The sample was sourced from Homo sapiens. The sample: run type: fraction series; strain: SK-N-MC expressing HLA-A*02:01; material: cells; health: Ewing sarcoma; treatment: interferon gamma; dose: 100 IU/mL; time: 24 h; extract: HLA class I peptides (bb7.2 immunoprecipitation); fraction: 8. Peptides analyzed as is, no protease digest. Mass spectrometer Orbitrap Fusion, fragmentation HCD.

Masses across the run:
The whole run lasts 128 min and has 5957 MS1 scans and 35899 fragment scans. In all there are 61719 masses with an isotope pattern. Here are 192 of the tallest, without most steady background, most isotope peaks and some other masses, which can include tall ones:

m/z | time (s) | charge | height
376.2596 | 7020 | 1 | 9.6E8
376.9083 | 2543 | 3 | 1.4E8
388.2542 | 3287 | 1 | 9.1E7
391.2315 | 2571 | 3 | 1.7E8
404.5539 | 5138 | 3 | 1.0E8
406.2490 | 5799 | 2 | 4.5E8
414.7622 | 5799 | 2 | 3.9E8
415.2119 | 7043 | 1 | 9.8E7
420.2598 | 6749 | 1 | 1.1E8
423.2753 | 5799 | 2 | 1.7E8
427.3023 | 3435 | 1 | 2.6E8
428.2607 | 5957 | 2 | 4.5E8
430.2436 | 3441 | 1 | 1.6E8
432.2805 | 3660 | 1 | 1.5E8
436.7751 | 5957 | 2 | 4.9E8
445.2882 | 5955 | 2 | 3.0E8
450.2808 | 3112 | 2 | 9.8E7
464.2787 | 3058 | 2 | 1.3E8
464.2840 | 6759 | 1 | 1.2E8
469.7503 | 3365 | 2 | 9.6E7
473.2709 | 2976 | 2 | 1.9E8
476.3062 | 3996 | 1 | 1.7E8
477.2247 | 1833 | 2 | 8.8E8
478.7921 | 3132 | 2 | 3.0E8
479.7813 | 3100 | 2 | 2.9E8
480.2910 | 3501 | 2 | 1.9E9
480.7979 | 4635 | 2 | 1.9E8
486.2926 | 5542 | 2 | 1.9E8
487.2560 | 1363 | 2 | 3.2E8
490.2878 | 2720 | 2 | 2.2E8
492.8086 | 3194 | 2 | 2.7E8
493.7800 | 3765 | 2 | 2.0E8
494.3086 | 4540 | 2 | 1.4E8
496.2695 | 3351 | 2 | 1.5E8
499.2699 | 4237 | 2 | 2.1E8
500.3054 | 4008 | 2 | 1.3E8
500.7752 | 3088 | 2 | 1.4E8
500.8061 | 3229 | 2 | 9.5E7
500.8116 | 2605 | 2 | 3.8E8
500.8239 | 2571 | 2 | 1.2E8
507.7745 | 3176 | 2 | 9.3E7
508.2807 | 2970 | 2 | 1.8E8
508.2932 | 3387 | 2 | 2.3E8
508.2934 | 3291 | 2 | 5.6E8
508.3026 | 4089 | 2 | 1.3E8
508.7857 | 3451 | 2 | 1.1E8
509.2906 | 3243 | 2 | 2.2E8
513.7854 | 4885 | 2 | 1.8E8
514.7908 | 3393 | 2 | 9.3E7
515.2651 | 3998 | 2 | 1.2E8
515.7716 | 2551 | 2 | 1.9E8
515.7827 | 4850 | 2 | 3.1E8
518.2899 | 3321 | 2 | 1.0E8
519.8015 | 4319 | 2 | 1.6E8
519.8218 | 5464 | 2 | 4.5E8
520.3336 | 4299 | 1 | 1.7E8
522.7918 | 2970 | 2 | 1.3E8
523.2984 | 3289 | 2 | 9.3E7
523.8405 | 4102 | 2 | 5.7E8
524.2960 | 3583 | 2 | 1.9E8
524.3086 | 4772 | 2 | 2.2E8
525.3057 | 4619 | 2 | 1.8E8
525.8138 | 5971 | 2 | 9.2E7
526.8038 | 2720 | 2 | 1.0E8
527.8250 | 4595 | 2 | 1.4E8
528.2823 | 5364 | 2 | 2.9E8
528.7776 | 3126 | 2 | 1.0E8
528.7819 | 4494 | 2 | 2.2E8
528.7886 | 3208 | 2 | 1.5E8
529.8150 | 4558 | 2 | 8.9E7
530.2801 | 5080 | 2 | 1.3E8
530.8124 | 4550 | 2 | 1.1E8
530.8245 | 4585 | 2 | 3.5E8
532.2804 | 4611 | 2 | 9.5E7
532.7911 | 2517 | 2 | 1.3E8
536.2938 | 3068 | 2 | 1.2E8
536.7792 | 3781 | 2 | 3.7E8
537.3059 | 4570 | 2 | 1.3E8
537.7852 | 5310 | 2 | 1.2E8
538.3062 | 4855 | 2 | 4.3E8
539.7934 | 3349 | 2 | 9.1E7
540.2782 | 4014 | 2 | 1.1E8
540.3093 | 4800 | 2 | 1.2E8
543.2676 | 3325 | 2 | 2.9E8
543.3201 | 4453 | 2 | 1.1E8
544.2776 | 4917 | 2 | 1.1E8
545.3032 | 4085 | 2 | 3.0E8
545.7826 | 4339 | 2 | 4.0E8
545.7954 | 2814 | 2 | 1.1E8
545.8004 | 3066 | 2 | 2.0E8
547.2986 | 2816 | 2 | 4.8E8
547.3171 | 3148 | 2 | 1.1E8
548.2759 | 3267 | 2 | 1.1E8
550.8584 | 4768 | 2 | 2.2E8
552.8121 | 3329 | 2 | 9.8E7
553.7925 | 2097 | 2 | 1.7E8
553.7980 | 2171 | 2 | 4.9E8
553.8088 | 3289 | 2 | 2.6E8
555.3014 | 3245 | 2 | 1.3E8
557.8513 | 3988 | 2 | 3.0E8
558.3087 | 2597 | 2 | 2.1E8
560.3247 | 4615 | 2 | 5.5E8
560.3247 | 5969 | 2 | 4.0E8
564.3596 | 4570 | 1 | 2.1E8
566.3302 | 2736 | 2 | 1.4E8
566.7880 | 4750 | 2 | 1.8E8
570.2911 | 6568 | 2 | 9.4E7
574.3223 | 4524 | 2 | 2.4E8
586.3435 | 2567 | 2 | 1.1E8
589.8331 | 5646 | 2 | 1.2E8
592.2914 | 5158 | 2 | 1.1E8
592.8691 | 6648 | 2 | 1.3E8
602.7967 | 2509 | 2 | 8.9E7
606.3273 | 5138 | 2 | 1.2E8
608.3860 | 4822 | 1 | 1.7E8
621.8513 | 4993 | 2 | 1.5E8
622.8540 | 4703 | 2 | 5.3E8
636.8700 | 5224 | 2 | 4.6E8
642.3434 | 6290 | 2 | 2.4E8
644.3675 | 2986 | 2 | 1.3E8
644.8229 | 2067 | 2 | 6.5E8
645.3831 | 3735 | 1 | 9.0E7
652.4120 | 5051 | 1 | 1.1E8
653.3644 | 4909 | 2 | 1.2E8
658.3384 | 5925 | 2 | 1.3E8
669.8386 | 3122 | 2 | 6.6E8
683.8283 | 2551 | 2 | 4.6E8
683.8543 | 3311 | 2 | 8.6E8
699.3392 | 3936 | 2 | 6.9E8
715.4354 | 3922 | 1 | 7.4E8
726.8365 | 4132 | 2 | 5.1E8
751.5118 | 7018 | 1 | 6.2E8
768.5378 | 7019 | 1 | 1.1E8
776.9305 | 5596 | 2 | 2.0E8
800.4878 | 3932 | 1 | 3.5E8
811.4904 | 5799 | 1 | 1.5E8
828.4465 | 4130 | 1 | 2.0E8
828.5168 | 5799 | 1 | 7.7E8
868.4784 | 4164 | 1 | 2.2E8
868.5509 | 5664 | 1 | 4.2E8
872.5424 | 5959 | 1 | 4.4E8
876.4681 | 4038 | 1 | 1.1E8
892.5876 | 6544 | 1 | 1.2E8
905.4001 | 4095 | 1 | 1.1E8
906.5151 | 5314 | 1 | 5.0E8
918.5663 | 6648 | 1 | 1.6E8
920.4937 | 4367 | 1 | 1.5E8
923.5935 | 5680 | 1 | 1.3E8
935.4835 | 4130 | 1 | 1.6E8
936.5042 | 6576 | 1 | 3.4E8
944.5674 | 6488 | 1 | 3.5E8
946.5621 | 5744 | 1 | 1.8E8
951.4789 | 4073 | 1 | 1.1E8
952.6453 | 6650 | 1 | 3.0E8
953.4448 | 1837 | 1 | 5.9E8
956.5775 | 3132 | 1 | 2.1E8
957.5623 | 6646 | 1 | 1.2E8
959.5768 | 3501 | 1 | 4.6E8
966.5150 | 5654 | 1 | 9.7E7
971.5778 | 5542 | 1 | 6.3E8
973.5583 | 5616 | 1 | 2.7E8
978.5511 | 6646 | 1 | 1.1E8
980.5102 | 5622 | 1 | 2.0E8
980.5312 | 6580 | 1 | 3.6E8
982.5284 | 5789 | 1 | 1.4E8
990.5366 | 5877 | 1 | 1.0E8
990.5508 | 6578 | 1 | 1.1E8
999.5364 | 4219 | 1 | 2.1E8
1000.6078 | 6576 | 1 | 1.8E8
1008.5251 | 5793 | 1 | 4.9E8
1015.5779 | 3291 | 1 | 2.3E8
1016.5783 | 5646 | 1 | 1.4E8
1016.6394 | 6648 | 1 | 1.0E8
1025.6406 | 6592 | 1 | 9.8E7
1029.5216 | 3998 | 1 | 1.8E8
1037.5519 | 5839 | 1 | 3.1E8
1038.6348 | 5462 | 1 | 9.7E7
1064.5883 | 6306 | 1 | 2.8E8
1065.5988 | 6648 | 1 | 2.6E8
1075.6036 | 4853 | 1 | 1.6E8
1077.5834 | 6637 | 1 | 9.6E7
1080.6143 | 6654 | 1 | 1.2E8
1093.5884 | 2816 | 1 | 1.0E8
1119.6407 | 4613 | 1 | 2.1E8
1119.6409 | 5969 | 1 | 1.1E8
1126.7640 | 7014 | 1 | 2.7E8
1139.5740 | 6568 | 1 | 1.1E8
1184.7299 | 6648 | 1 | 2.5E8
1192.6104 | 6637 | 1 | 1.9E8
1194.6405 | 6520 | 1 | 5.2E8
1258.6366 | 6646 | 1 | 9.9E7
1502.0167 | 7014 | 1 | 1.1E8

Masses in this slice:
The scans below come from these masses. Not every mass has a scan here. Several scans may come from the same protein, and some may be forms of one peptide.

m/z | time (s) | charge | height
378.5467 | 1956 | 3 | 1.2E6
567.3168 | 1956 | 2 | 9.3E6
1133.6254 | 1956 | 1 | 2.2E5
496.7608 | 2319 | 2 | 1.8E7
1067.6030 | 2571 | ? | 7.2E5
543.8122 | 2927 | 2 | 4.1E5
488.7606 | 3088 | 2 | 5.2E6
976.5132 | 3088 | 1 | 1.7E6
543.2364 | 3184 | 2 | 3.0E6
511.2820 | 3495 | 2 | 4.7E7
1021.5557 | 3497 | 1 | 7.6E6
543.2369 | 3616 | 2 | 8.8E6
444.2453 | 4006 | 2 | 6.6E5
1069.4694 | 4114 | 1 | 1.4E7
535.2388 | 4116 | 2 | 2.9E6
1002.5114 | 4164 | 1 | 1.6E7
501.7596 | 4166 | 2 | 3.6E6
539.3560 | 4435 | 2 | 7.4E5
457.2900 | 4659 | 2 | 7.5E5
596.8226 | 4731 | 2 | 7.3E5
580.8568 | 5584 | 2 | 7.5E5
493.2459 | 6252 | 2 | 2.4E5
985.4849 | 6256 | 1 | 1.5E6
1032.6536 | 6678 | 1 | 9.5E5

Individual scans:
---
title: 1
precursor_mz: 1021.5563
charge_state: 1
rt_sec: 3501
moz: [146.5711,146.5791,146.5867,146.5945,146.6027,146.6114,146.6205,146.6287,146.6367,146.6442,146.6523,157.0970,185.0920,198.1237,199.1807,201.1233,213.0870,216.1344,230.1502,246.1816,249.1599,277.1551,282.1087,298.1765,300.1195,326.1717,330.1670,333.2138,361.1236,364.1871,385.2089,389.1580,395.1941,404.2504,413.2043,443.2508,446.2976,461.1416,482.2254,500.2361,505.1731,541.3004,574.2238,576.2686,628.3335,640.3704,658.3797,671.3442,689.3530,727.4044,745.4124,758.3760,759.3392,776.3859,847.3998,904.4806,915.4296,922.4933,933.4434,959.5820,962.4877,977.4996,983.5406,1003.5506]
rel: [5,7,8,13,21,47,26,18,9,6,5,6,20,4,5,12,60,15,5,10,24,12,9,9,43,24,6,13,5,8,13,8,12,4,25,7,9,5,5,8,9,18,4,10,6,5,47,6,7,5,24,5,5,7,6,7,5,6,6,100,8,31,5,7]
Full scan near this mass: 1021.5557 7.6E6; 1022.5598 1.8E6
Fragment ions: 246.1816 [y2 +KV], 333.2138 [y3 +S], 446.2976 [y4 +L], 658.3797 [y6 +PD], 745.4124 [y7 +S], 277.1551 [b2 +YL], 364.1871 [b3 +S], 576.2686 [b5 +PD], 689.3530 [b6 +L], 776.3859 [b7 +S], 904.4806 [b8 +K], 640.3704 [y6-18], 727.4044 [y7-18], 671.3442 [b6-18], 758.3760 [b7-18], 249.1599 [a2], 1003.5506 [p-18], 282.1087 [int. SPD-18], 298.1765 [int. LSP], 300.1195 [int. SPD], 326.1717 [int. PDL], 413.2043 [int. LSPD], 541.3004 [int. PDLSK]
What it could be:
- YLSPDLSKV (0.99)

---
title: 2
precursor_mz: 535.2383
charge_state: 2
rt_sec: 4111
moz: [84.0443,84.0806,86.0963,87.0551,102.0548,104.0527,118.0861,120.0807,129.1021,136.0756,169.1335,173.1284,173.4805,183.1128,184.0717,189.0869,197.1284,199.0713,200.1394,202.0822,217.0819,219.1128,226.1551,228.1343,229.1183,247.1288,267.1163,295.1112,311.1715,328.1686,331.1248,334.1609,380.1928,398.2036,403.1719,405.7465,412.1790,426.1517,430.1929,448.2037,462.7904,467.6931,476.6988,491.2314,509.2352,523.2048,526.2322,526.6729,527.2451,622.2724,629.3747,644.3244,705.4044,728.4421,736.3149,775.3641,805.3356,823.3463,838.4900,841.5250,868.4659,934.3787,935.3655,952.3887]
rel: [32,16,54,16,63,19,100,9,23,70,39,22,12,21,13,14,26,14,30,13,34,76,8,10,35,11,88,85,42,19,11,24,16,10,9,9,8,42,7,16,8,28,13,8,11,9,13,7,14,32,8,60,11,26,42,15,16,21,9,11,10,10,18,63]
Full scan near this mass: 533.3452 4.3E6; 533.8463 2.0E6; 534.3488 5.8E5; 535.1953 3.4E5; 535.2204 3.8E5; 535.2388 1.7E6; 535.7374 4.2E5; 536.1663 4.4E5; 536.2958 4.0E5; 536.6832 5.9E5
Fragment ions: 118.0861 [y1 +V], 247.1288 [y2 +E], 334.1609 [y3 +S], 448.2037 [y4 +N], 644.3244 [y6 +PV], 775.3641 [y7 +M], 295.1112 [b2 +YM], 426.1517 [b3 +M], 523.2048 [b4 +P], 622.2724 [b5 +V], 736.3149 [b6 +N], 823.3463 [b7 +S], 952.3887 [b8 +E], 229.1183 [y2-18], 430.1929 [y4-18], 805.3356 [b7-18], 934.3787 [b8-18], 935.3655 [b8-17], 267.1163 [a2], 526.2322 [p-18(2+)], 169.1335 [int. PV-28], 184.0717 [int. NS-18], 189.0869 [int. SE-28], 197.1284 [int. PV], 199.0713 [int. SE-18], 202.0822 [int. NS], 217.0819 [int. SE], 311.1715 [int. PVN], 328.1686 [int. MPV], 331.1248 [int. NSE], 398.2036 [int. PVNS], 527.2451 [int. PVNSE], 84.0443 [immonium E-18], 87.0551 [immonium N], 102.0548 [immonium E], 104.0527 [immonium M], 136.0756 [immonium Y]
What it could be:
- YMMPVNSEV (0.99)

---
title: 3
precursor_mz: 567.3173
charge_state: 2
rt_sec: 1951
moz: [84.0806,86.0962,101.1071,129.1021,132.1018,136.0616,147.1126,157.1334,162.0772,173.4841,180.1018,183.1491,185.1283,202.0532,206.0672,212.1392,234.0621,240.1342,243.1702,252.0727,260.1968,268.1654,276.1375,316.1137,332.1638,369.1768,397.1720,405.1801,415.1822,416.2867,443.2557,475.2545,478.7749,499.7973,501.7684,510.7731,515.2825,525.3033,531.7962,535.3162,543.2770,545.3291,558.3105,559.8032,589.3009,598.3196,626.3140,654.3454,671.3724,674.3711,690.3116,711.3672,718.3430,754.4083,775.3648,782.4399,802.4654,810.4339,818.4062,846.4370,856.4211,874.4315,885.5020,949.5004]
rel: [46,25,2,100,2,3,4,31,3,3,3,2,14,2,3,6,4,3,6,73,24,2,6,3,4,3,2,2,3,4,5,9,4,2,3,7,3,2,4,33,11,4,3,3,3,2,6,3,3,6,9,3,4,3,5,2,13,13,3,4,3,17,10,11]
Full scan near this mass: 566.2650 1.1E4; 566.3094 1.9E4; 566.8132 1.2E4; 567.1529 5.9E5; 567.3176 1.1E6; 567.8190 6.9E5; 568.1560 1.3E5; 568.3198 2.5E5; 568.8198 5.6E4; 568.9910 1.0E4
Fragment ions: 132.1018 [y1 +L], 260.1968 [y2 +K], 416.2867 [y4 +GV], 545.3291 [y5 +E], 674.3711 [y6 +E], 802.4654 [y7 +K], 949.5004 [y8 +M[+15.9949]], 475.2545 [y8(2+)], 531.7962 [y9(2+) +L], 185.1283 [b2 +AL], 332.1638 [b3 +M[+15.9949]], 589.3009 [b5 +KE], 718.3430 [b6 +E], 775.3648 [b7 +G], 874.4315 [b8 +V], 501.7684 [b9(2+) +K], 243.1702 [y2-17], 885.5020 [y8-64], 443.2557 [y8-64(2+)], 499.7973 [y9-64(2+)], 268.1654 [b3-64], 525.3033 [b5-64], 654.3454 [b6-64], 711.3672 [b7-64], 810.4339 [b8-64], 856.4211 [b8-18], 157.1334 [a2], 846.4370 [a8], 535.3162 [p-64(2+)], 558.3105 [p-18(2+)], 316.1137 [int. EEG], 405.1801 [int. M[+15.9949]KE], 415.1822 [int. EEGV], 84.0806 [immonium K-17], 86.0962 [immonium L/I], 101.1071 [immonium K]
What it could be:
- ALM[+15.9949]KEEGVKL (0.99)

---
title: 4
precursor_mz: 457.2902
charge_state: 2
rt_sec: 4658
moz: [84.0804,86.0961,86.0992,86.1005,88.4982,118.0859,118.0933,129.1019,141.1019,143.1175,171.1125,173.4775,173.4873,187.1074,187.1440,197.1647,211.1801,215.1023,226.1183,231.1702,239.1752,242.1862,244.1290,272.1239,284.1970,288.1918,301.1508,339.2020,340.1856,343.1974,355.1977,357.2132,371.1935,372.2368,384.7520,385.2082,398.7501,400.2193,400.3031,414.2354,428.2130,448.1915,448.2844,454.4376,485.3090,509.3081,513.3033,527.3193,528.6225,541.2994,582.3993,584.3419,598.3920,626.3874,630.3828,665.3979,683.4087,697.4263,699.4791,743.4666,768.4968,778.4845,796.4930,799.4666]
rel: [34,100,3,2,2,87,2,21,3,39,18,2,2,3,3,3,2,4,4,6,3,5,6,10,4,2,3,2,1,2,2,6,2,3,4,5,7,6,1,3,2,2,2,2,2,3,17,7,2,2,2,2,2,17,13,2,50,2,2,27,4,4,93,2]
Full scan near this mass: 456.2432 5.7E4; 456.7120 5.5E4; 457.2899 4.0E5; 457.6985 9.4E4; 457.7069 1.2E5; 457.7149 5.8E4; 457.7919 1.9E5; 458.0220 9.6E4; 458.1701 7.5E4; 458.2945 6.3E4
Fragment ions: 118.0859 [y1 +V], 231.1702 [y2 +L], 288.1918 [y3 +G], 630.3828 [y6 +KDV], 743.4666 [y7 +L], 372.2368 [y7(2+)], 171.1125 [b2 +GL], 284.1970 [b3 +L], 527.3193 [b5 +KD], 626.3874 [b6 +V], 683.4087 [b7 +G], 796.4930 [b8 +L], 398.7501 [b8(2+)], 509.3081 [b5-18], 665.3979 [b7-18], 778.4845 [b8-18], 143.1175 [a2], 598.3920 [a6], 768.4968 [a8], 448.2844 [p-18(2+)], 187.1074 [int. DV-28], 215.1023 [int. DV], 242.1862 [int. LK], 244.1290 [int. KD], 272.1239 [int. DVG], 343.1974 [int. KDV], 357.2132 [int. LKD], 385.2082 [int. DVGL], 400.2193 [int. KDVG], 84.0804 [immonium K-17], 86.0961 [immonium L/I]
What it could be:
- GLLKDVGLV (0.95)

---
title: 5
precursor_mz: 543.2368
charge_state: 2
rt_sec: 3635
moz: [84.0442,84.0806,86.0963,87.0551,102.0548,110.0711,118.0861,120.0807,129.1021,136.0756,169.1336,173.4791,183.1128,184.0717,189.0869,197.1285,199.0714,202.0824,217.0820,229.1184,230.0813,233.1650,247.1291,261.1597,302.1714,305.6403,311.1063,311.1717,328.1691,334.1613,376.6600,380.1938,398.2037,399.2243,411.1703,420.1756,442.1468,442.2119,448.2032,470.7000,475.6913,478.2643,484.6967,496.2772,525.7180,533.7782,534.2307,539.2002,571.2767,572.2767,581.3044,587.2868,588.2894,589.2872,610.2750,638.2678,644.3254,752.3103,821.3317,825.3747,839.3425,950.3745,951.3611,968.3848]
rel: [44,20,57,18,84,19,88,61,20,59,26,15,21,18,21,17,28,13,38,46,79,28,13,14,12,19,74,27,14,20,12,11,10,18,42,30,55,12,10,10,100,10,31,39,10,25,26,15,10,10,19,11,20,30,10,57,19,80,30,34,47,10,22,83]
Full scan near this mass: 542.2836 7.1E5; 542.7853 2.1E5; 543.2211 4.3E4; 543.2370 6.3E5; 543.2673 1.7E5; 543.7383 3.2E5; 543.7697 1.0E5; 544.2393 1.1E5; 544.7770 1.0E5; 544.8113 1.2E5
Relative to scan 2, the neutral mass is about 16.00 Da heavier. The peaks in common include that scan's y1, y2, y3, y4 and y6. Shifted by that mass: that scan's b2 to 311.1063, b3 to 442.1468, b4 to 539.2002, b5 to 638.2678, b6 to 752.3103.
Fragment ions: 118.0861 [y1 +V], 247.1291 [y2 +E], 334.1613 [y3 +S], 448.2032 [y4 +N], 644.3254 [y6 +PV], 311.1063 [b2 +YM[+15.9949]], 442.1468 [b3 +M], 539.2002 [b4 +P], 638.2678 [b5 +V], 752.3103 [b6 +N], 839.3425 [b7 +S], 968.3848 [b8 +E], 229.1184 [y2-18], 821.3317 [b7-18], 950.3745 [b8-18], 951.3611 [b8-17], 610.2750 [a5], 534.2307 [p-18(2+)], 311.1717 [int. PVN], 328.1691 [int. MPV], 398.2037 [int. PVNS], 442.2119 [int. MPVN], 84.0442 [immonium E-18], 87.0551 [immonium N], 102.0548 [immonium E], 136.0756 [immonium Y]
What it could be:
- YM[+15.9949]MPVNSEV (0.95)
Probably mixed in: QM[+15.9949]PTLPPPSV, charge 2, m/z 541.78; its peaks: 302.1714 [y3], 399.2243 [y4], 496.2772 [y5], 587.2868 [b5]

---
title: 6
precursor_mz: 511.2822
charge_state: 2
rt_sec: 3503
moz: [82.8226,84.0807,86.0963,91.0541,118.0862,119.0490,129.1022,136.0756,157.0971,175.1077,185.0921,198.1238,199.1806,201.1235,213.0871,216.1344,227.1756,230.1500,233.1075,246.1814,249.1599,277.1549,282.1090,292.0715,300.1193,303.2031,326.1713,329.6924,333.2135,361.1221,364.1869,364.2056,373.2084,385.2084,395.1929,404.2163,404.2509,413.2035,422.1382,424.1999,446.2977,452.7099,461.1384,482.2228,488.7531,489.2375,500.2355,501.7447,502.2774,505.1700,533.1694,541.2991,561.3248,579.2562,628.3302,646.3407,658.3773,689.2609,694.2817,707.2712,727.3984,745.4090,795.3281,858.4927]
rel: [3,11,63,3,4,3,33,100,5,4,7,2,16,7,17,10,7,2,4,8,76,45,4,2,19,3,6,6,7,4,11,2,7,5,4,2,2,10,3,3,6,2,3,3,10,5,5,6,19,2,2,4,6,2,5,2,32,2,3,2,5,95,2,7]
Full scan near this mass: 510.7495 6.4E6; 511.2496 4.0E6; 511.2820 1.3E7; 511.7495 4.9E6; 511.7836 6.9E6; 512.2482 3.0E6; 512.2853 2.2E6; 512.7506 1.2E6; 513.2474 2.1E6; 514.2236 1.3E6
Same neutral mass as scan 1, at another charge and at about the same time. Recurring here: that scan's b2, b3, y2, y3, y4, y6 and y7.
Fragment ions: 118.0862 [y1 +V], 246.1814 [y2 +K], 333.2135 [y3 +S], 446.2977 [y4 +L], 561.3248 [y5 +D], 658.3773 [y6 +P], 329.6924 [y6(2+)], 745.4090 [y7 +S], 373.2084 [y7(2+)], 858.4927 [y8 +L], 277.1549 [b2 +YL], 364.1869 [b3 +S], 727.3984 [y7-18], 364.2056 [y7-18(2+)], 249.1599 [a2], 502.2774 [p-18(2+)], 157.0971 [int. SP-28], 185.0921 [int. SP], 198.1238 [int. SK-18], 201.1235 [int. LS], 213.0871 [int. PD], 216.1344 [int. SK], 282.1090 [int. SPD-18], 300.1193 [int. SPD], 326.1713 [int. PDL], 413.2035 [int. LSPD], 541.2991 [int. PDLSK], 84.0807 [immonium K-17], 86.0963 [immonium L/I], 136.0756 [immonium Y]
What it could be:
- YLSPDLSKV (0.99)

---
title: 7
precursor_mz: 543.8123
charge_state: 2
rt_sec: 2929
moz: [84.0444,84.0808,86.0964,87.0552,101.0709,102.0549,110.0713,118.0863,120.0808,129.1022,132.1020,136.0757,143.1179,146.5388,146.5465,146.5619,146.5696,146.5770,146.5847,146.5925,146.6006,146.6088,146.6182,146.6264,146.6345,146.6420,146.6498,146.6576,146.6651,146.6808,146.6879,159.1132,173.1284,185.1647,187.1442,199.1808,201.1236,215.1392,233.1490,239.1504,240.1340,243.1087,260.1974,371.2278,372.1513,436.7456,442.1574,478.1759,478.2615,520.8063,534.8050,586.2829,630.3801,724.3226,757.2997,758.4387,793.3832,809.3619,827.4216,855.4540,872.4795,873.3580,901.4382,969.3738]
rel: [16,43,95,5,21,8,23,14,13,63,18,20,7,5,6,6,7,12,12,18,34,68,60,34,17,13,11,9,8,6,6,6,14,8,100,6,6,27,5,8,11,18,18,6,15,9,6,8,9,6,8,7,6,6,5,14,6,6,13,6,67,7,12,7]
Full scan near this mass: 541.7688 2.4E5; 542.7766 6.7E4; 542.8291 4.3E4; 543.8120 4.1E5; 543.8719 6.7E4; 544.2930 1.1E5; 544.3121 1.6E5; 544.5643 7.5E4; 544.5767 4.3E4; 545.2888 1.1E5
Fragment ions: 132.1020 [y1 +I], 260.1974 [y2 +K], 630.3801 [y5 +EIQ], 758.4387 [y6 +Q], 872.4795 [y7 +N], 436.7456 [y7(2+)], 215.1392 [b2 +TI], 586.2829 [b5 +NQE], 827.4216 [b7 +IQ], 478.2615 [b8(2+) +K], 371.2278 [y3-17], 855.4540 [y7-17], 187.1442 [a2], 534.8050 [p-18(2+)], 372.1513 [int. NQE], 84.0444 [immonium E-18], 84.0808 [immonium K-17], 86.0964 [immonium L/I], 87.0552 [immonium N], 101.0709 [immonium Q], 102.0549 [immonium E]
What it could be:
- TINQEIQKI (0.99)

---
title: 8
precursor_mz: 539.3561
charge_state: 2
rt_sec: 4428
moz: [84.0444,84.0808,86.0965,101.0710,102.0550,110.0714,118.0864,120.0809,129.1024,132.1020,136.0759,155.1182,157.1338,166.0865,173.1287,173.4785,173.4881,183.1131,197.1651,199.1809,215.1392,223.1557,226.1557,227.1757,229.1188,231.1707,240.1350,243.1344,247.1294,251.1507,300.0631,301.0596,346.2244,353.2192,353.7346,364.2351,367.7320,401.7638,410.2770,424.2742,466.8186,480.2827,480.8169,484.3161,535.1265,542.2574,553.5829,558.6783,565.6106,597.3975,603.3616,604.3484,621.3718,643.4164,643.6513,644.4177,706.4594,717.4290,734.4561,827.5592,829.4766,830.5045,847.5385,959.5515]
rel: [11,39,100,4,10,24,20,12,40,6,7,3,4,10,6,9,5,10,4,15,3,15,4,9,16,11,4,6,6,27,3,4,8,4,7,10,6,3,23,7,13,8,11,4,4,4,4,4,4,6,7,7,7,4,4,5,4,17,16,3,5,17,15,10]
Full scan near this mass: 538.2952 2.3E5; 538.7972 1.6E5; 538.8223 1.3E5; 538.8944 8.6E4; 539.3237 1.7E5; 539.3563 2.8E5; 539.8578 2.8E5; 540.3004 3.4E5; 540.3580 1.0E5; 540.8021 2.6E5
Fragment ions: 118.0864 [y1 +V], 231.1707 [y2 +L], 827.5592 [y7], 251.1507 [b2 +HL], 364.2351 [b3 +L], 621.3718 [b5 +KE], 734.4561 [b6 +I], 367.7320 [b6(2+)], 847.5385 [b7 +I], 424.2742 [b7(2+)], 480.8169 [b8(2+) +L], 346.2244 [b3-18], 603.3616 [b5-18], 604.3484 [b5-17], 717.4290 [b6-17], 223.1557 [a2], 706.4594 [a6], 199.1809 [int. LL-28], 215.1392 [int. EI-28], 227.1757 [int. LL], 243.1344 [int. EI], 484.3161 [int. LLKE], 84.0444 [immonium E-18], 84.0808 [immonium K-17], 86.0965 [immonium L/I], 102.0550 [immonium E], 110.0714 [immonium H]
What it could be:
- HLLKEIILV (0.50)
- HLIKEIILV (0.30)
- HLIKEILLV (0.10)
The sequence fits with Ile and with Leu.

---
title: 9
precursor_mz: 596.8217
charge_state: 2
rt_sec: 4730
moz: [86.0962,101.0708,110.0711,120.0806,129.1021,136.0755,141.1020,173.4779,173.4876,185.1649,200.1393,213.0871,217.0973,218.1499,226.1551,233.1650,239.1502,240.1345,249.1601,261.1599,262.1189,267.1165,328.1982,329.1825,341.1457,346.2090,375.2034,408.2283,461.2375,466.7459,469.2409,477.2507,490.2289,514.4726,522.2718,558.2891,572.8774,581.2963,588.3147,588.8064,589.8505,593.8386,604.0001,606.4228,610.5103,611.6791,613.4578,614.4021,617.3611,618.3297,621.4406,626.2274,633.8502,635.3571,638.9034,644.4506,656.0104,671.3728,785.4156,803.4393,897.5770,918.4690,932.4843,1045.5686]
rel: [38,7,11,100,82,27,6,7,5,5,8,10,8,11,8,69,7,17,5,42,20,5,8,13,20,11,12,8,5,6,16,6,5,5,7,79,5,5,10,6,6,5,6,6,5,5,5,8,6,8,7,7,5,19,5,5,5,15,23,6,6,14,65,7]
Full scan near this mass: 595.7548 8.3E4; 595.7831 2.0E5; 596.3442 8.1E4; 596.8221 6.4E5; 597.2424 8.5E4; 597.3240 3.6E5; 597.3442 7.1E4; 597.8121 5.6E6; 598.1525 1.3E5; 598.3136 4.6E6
Fragment ions: 218.1499 [y2 +KA], 346.2090 [y3 +Q], 461.2375 [y4 +D], 558.2891 [y5 +P], 671.3728 [y6 +L], 785.4156 [y7 +N], 932.4843 [y8 +F], 466.7459 [y8(2+)], 1045.5686 [y9 +L], 261.1599 [b2 +FL], 408.2283 [b3 +F], 522.2718 [b4 +N], 635.3571 [b5 +L], 200.1393 [y2-18], 328.1982 [y3-18], 329.1825 [y3-17], 618.3297 [b5-17], 233.1650 [a2], 588.3147 [p-17(2+)], 213.0871 [int. PD], 262.1189 [int. FN], 341.1457 [int. PDQ], 375.2034 [int. LFN], 469.2409 [int. PDQK], 86.0962 [immonium L/I], 101.0708 [immonium Q], 120.0806 [immonium F]
What it could be:
- FLFNLPDQKA (0.99)

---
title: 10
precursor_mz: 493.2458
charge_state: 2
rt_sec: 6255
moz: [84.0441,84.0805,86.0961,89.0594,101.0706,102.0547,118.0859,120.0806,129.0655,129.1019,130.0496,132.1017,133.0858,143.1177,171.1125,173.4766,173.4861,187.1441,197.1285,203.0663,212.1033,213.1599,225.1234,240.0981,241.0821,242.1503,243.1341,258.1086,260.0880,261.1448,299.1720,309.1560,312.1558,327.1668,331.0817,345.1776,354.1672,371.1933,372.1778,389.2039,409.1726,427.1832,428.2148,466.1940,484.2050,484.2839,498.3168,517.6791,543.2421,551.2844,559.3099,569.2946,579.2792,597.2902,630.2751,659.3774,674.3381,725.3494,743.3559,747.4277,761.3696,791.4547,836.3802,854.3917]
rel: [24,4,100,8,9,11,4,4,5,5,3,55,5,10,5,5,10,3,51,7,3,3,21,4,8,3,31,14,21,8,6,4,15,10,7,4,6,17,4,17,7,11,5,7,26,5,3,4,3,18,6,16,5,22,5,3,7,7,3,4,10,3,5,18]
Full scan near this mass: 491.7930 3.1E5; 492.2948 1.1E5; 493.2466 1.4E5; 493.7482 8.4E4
Fragment ions: 132.1017 [y1 +L], 261.1448 [y2 +E], 389.2039 [y3 +Q], 559.3099 [y5 +GI], 674.3381 [y6 +D], 761.3696 [y7 +S], 225.1234 [b2 +[-17.0265]-QL], 312.1558 [b3 +S], 427.1832 [b4 +D], 484.2050 [b5 +G], 597.2902 [b6 +I], 725.3494 [b7 +Q], 854.3917 [b8 +E], 243.1341 [y2-18], 371.1933 [y3-18], 372.1778 [y3-17], 743.3559 [y7-18], 409.1726 [b4-18], 466.1940 [b5-18], 579.2792 [b6-18], 836.3802 [b8-18], 84.0441 [a1], 197.1285 [a2], 569.2946 [a6], 143.1177 [int. GI-28], 171.1125 [int. GI], 203.0663 [int. SD], 240.0981 [int. QE-18], 242.1503 [int. IQ], 258.1086 [int. QE], 260.0880 [int. SDG], 299.1720 [int. GIQ], 428.2148 [int. GIQE], 86.0961 [immonium L/I], 101.0706 [immonium Q], 102.0547 [immonium E]
What it could be:
- [-17.0265]-QLSDGIQEL (0.99)

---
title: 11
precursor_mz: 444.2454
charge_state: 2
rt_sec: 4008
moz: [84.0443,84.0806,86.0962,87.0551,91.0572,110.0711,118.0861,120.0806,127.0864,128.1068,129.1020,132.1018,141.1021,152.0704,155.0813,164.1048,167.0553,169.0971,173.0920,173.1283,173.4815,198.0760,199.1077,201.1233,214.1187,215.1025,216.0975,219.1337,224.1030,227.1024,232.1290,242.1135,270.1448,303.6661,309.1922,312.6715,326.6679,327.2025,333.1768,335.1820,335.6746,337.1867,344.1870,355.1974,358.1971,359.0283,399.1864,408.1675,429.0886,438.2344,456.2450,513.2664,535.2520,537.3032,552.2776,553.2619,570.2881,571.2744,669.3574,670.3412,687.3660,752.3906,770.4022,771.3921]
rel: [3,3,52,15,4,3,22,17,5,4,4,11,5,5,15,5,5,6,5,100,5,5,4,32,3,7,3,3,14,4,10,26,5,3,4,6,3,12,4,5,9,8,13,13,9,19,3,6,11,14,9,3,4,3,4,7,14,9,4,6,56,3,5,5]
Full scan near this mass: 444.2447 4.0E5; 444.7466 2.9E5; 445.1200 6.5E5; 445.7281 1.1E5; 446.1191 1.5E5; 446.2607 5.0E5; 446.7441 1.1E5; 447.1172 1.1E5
Fragment ions: 118.0861 [y1 +V], 232.1290 [y2 +N], 333.1768 [y3 +T], 687.3660 [y7], 201.1233 [b2 +SL], 355.1974 [b4 +PG], 770.4022 [b8], 214.1187 [y2-18], 215.1025 [y2-17], 669.3574 [y7-18], 670.3412 [y7-17], 337.1867 [b4-18], 537.3032 [b6-18], 752.3906 [b8-18], 173.1283 [a2], 327.2025 [a4], 127.0864 [int. PG-28], 155.0813 [int. PG], 216.0975 [int. TN], 224.1030 [int. PGS-18], 242.1135 [int. PGS], 456.2450 [int. PGSLT], 570.2881 [int. PGSLTN], 86.0962 [immonium L/I], 87.0551 [immonium N]
What it could be:
- SLPGSLTNV (0.99)

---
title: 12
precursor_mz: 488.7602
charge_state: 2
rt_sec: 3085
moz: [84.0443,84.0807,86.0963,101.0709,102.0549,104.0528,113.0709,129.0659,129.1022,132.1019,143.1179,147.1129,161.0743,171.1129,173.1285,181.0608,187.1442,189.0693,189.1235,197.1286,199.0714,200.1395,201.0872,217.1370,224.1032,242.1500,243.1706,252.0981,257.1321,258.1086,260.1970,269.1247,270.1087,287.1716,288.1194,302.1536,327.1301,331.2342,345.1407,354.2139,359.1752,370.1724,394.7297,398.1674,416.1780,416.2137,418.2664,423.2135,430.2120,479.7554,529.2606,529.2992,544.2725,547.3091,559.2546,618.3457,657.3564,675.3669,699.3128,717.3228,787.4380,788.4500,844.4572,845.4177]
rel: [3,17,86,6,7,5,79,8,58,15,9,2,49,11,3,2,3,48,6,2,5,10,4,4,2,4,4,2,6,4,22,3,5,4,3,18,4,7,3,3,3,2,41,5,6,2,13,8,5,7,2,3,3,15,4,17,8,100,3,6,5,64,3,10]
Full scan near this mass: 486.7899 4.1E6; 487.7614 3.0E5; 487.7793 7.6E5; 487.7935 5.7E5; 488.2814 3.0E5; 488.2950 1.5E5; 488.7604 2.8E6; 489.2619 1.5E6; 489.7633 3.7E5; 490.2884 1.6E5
Fragment ions: 132.1019 [y1 +L], 260.1970 [y2 +K], 331.2342 [y3 +A], 418.2664 [y4 +S], 547.3091 [y5 +E], 618.3457 [y6 +A], 675.3669 [y7 +G], 788.4500 [y8 +L], 394.7297 [y8(2+)], 189.0693 [b2 +GM], 302.1536 [b3 +L], 359.1752 [b4 +G], 430.2120 [b5 +A], 559.2546 [b6 +E], 717.3228 [b8 +SA], 845.4177 [b9 +K], 423.2135 [b9(2+)], 243.1706 [y2-17], 529.2992 [y5-18], 657.3564 [y7-18], 699.3128 [b8-18], 161.0743 [a2], 479.7554 [p-18(2+)], 101.0709 [int. GA-28], 129.0659 [int. GA], 143.1179 [int. LG-28], 171.1129 [int. LG], 200.1395 [int. AK], 201.0872 [int. AE], 242.1500 [int. LGA], 258.1086 [int. GAE], 270.1087 [int. AES-18], 287.1716 [int. SAK], 288.1194 [int. AES], 345.1407 [int. GAES], 416.2137 [int. ESAK], 84.0443 [immonium E-18], 84.0807 [immonium K-17], 86.0963 [immonium L/I], 102.0549 [immonium E], 104.0528 [immonium M]
What it could be:
- GMLGAESAKL (0.99)

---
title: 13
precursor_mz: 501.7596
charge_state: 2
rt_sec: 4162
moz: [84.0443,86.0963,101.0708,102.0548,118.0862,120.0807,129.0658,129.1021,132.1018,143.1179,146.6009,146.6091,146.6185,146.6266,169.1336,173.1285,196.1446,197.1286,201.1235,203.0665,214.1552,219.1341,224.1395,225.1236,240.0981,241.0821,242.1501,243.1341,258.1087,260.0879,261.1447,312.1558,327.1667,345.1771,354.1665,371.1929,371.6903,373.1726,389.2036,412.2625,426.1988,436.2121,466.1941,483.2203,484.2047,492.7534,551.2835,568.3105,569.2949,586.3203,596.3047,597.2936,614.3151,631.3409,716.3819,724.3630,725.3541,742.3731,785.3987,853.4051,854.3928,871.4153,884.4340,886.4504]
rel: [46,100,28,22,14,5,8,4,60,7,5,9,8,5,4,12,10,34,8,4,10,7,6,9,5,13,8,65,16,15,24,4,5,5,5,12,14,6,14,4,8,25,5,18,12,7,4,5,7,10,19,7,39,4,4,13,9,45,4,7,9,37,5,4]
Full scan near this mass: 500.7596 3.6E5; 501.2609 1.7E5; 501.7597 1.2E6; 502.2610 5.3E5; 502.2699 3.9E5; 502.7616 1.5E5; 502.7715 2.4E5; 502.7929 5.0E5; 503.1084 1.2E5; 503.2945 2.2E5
Compared with scan 10, this peptide measures about 17.03 Da heavier. Recurring here: that scan's y1, y2 and y3. Shifted by that mass: scan 10's b2 to 242.1501, b6 to 614.3151, b7 to 742.3731, b8 to 871.4153.
Fragment ions: 132.1018 [y1 +L], 261.1447 [y2 +E], 389.2036 [y3 +Q], 242.1501 [b2 +QL], 614.3151 [b6], 742.3731 [b7 +Q], 871.4153 [b8 +E], 243.1341 [y2-18], 371.1929 [y3-18], 224.1395 [b2-18], 225.1236 [b2-17], 312.1558 [b3-17], 426.1988 [b4-18], 483.2203 [b5-18], 484.2047 [b5-17], 596.3047 [b6-18], 597.2936 [b6-17], 724.3630 [b7-18], 725.3541 [b7-17], 853.4051 [b8-18], 854.3928 [b8-17], 101.0708 [a1], 214.1552 [a2], 586.3203 [a6], 492.7534 [p-18(2+)], 173.1285 [int. LS-28], 201.1235 [int. LS], 203.0665 [int. SD], 240.0981 [int. QE-18], 258.1087 [int. QE], 260.0879 [int. SDG], 373.1726 [int. LSDG], 84.0443 [immonium E-18], 86.0963 [immonium L/I], 102.0548 [immonium E]
What it could be:
- QLSDGIQEL (0.98)

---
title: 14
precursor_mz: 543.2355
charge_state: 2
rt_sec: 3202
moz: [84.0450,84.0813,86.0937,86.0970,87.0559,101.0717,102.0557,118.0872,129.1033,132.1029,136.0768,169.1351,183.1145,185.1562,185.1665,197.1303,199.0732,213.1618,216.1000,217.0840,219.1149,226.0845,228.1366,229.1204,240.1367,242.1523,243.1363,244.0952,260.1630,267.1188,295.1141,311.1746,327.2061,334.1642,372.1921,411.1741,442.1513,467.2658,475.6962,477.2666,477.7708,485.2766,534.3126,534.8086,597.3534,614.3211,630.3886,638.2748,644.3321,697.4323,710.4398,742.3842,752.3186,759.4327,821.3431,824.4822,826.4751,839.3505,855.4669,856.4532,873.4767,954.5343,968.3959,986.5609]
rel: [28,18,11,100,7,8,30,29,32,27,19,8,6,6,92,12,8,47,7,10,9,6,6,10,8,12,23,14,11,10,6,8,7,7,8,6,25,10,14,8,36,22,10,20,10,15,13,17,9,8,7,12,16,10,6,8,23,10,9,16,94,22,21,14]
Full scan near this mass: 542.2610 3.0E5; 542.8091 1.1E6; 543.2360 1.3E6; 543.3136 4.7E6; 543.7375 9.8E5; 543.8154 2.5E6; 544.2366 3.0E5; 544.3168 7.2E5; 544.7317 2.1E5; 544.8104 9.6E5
The same precursor as scan 5, but 7 min earlier. A modification may sit on another residue here, which would move the fragments between the two sites. The peaks in common include that scan's b3, b5, b6, b7, b8, y1, y3 and y6.
Fragment ions: 118.0872 [y1 +V], 334.1642 [y3 +SE], 644.3321 [y6 +PVN], 295.1141 [b2 +YM], 442.1513 [b3 +M[+15.9949]], 638.2748 [b5 +PV], 752.3186 [b6 +N], 839.3505 [b7 +S], 968.3959 [b8 +E], 229.1204 [y2-18], 821.3431 [b7-18], 267.1188 [a2], 84.0450 [immonium E-18], 87.0559 [immonium N], 102.0557 [immonium E], 136.0768 [immonium Y]
What it could be:
- YMM[+15.9949]PVNSEV (0.95)
Probably mixed in: VLNEKLEQL, charge 2, m/z 543.31; its peaks: 132.1029 [y1], 213.1618 [b2], 260.1630 [y2], 327.2061 [b3], 630.3886 [y5], 697.4323 [b6], 759.4327 [y6], 826.4751 [b7], 873.4767 [y7], 954.5343 [b8], 986.5609 [y8]

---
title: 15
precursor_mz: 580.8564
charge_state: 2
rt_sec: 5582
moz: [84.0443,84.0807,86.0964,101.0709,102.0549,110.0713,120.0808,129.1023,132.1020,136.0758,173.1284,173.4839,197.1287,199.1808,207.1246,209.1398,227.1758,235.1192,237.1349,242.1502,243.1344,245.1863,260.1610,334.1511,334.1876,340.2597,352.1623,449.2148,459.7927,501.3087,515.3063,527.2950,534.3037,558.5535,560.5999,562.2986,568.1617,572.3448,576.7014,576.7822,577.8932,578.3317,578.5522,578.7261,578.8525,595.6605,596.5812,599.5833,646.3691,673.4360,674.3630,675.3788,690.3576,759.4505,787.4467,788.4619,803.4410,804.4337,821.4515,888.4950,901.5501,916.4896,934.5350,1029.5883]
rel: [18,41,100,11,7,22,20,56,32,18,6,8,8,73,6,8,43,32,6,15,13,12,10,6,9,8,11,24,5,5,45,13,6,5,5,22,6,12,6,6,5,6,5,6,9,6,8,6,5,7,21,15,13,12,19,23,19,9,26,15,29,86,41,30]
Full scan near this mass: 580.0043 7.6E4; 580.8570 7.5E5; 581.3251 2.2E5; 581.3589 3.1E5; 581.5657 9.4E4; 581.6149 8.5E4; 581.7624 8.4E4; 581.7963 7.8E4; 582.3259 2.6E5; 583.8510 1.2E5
Fragment ions: 132.1020 [y1 +L], 260.1610 [y2 +Q], 821.4515 [y7], 934.5350 [y8 +L], 227.1758 [b2 +LI], 340.2597 [b3 +L], 673.4360 [b6 +PHV], 788.4619 [b7 +D], 901.5501 [b8 +I], 515.3063 [b9(2+) +Q], 242.1502 [y2-18], 243.1344 [y2-17], 803.4410 [y7-18], 199.1808 [a2], 572.3448 [p-17(2+)], 207.1246 [int. PH-28], 209.1398 [int. HV-28], 235.1192 [int. PH], 237.1349 [int. HV], 334.1876 [int. PHV], 352.1623 [int. HVD], 449.2148 [int. PHVD], 562.2986 [int. PHVDI], 690.3576 [int. PHVDIQ], 84.0443 [immonium Q-17], 86.0964 [immonium L/I], 101.0709 [immonium Q], 110.0713 [immonium H]
What it could be:
- LILPHVDIQL (0.95)

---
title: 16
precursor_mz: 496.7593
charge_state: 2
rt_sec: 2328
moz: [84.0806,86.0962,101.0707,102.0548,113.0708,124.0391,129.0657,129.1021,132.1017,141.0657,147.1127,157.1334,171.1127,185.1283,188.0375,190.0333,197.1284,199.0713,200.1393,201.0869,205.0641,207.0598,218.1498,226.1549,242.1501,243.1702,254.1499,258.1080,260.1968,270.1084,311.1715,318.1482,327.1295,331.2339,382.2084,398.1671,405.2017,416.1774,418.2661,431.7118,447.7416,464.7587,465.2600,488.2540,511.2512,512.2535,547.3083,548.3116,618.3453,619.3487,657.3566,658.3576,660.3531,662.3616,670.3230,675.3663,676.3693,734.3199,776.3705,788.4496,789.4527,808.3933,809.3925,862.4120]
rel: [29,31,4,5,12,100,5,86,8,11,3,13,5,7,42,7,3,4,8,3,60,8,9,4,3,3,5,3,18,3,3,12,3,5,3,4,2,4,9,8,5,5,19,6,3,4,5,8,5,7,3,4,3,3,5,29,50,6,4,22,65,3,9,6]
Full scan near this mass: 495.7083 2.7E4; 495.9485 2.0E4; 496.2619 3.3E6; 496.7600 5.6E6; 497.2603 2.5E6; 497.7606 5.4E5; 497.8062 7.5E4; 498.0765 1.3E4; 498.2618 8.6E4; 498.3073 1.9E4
Against scan 12, the neutral mass is about 16.00 Da heavier. Shared peaks include scan 12's y1, y2, y3, y4, y5, y6, y7 and y8. Moved by the same mass: scan 12's b2 to 205.0641, b3 to 318.1482.
Fragment ions: 132.1017 [y1 +L], 260.1968 [y2 +K], 331.2339 [y3 +A], 418.2661 [y4 +S], 547.3083 [y5 +E], 618.3453 [y6 +A], 675.3663 [y7 +G], 788.4496 [y8 +L], 205.0641 [b2 +GM[+15.9949]], 318.1482 [b3 +L], 243.1702 [y2-17], 657.3566 [y7-18], 141.0657 [b2-64], 254.1499 [b3-64], 311.1715 [b4-64], 382.2084 [b5-64], 511.2512 [b6-64], 464.7587 [p-64(2+)], 242.1501 [int. LGA], 258.1080 [int. GAE], 84.0806 [immonium K-17], 86.0962 [immonium L/I], 102.0548 [immonium E]
What it could be:
- GM[+15.9949]LGAESAKL (0.99)

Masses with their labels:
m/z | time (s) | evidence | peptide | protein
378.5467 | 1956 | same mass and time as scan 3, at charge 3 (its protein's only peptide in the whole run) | ALM[+15.9949]KEEGVKL | AHSA1 (rests on one peptide)
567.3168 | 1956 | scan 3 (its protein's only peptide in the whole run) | ALM[+15.9949]KEEGVKL | AHSA1 (rests on one peptide)
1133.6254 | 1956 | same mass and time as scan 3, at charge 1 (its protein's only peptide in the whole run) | ALM[+15.9949]KEEGVKL | AHSA1 (rests on one peptide)
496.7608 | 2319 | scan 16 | GM[+15.9949]LGAESAKL | TOP2A
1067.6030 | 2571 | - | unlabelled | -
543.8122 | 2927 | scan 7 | TINQEIQKI | NUF2
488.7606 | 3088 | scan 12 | GMLGAESAKL | TOP2A
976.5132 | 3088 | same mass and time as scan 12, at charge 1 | GMLGAESAKL | TOP2A
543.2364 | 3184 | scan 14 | YMM[+15.9949]PVNSEV | NUF2
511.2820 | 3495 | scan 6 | YLSPDLSKV | BRAF
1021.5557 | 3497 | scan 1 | YLSPDLSKV | BRAF
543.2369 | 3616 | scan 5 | YM[+15.9949]MPVNSEV | NUF2
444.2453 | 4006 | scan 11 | SLPGSLTNV | BRAF
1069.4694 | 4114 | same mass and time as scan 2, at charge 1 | YMMPVNSEV | NUF2
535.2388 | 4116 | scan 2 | YMMPVNSEV | NUF2
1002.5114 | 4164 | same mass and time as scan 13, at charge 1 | QLSDGIQEL | NUF2
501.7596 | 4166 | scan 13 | QLSDGIQEL | NUF2
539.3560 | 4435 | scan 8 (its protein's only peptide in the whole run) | HLLKEIILV (I or L uncertain) | GALNT17 (or a close relative) (rests on one peptide)
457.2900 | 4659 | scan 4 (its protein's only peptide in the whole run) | GLLKDVGLV | ZFYVE16 (rests on one peptide)
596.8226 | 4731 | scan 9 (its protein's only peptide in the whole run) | FLFNLPDQKA | ATAD2B (rests on one peptide)
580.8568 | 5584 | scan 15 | LILPHVDIQL | IDH2
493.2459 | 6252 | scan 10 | [-17.0265]-QLSDGIQEL | NUF2
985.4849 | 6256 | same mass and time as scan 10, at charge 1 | [-17.0265]-QLSDGIQEL | NUF2
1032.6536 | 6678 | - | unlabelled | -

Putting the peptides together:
- Scans 1, 6 and 11: 2 peptides of Serine/threonine-protein kinase B-raf (BRAF, P15056). These scans cover residues 405-413 and 673-681 of its 766 residues.
- Scans 2, 5, 7, 10, 13 and 14: 3 peptides of Kinetochore protein Nuf2 (NUF2, Q9BZD4). These scans cover residues 65-73, 182-190 and 393-401 of its 464 residues.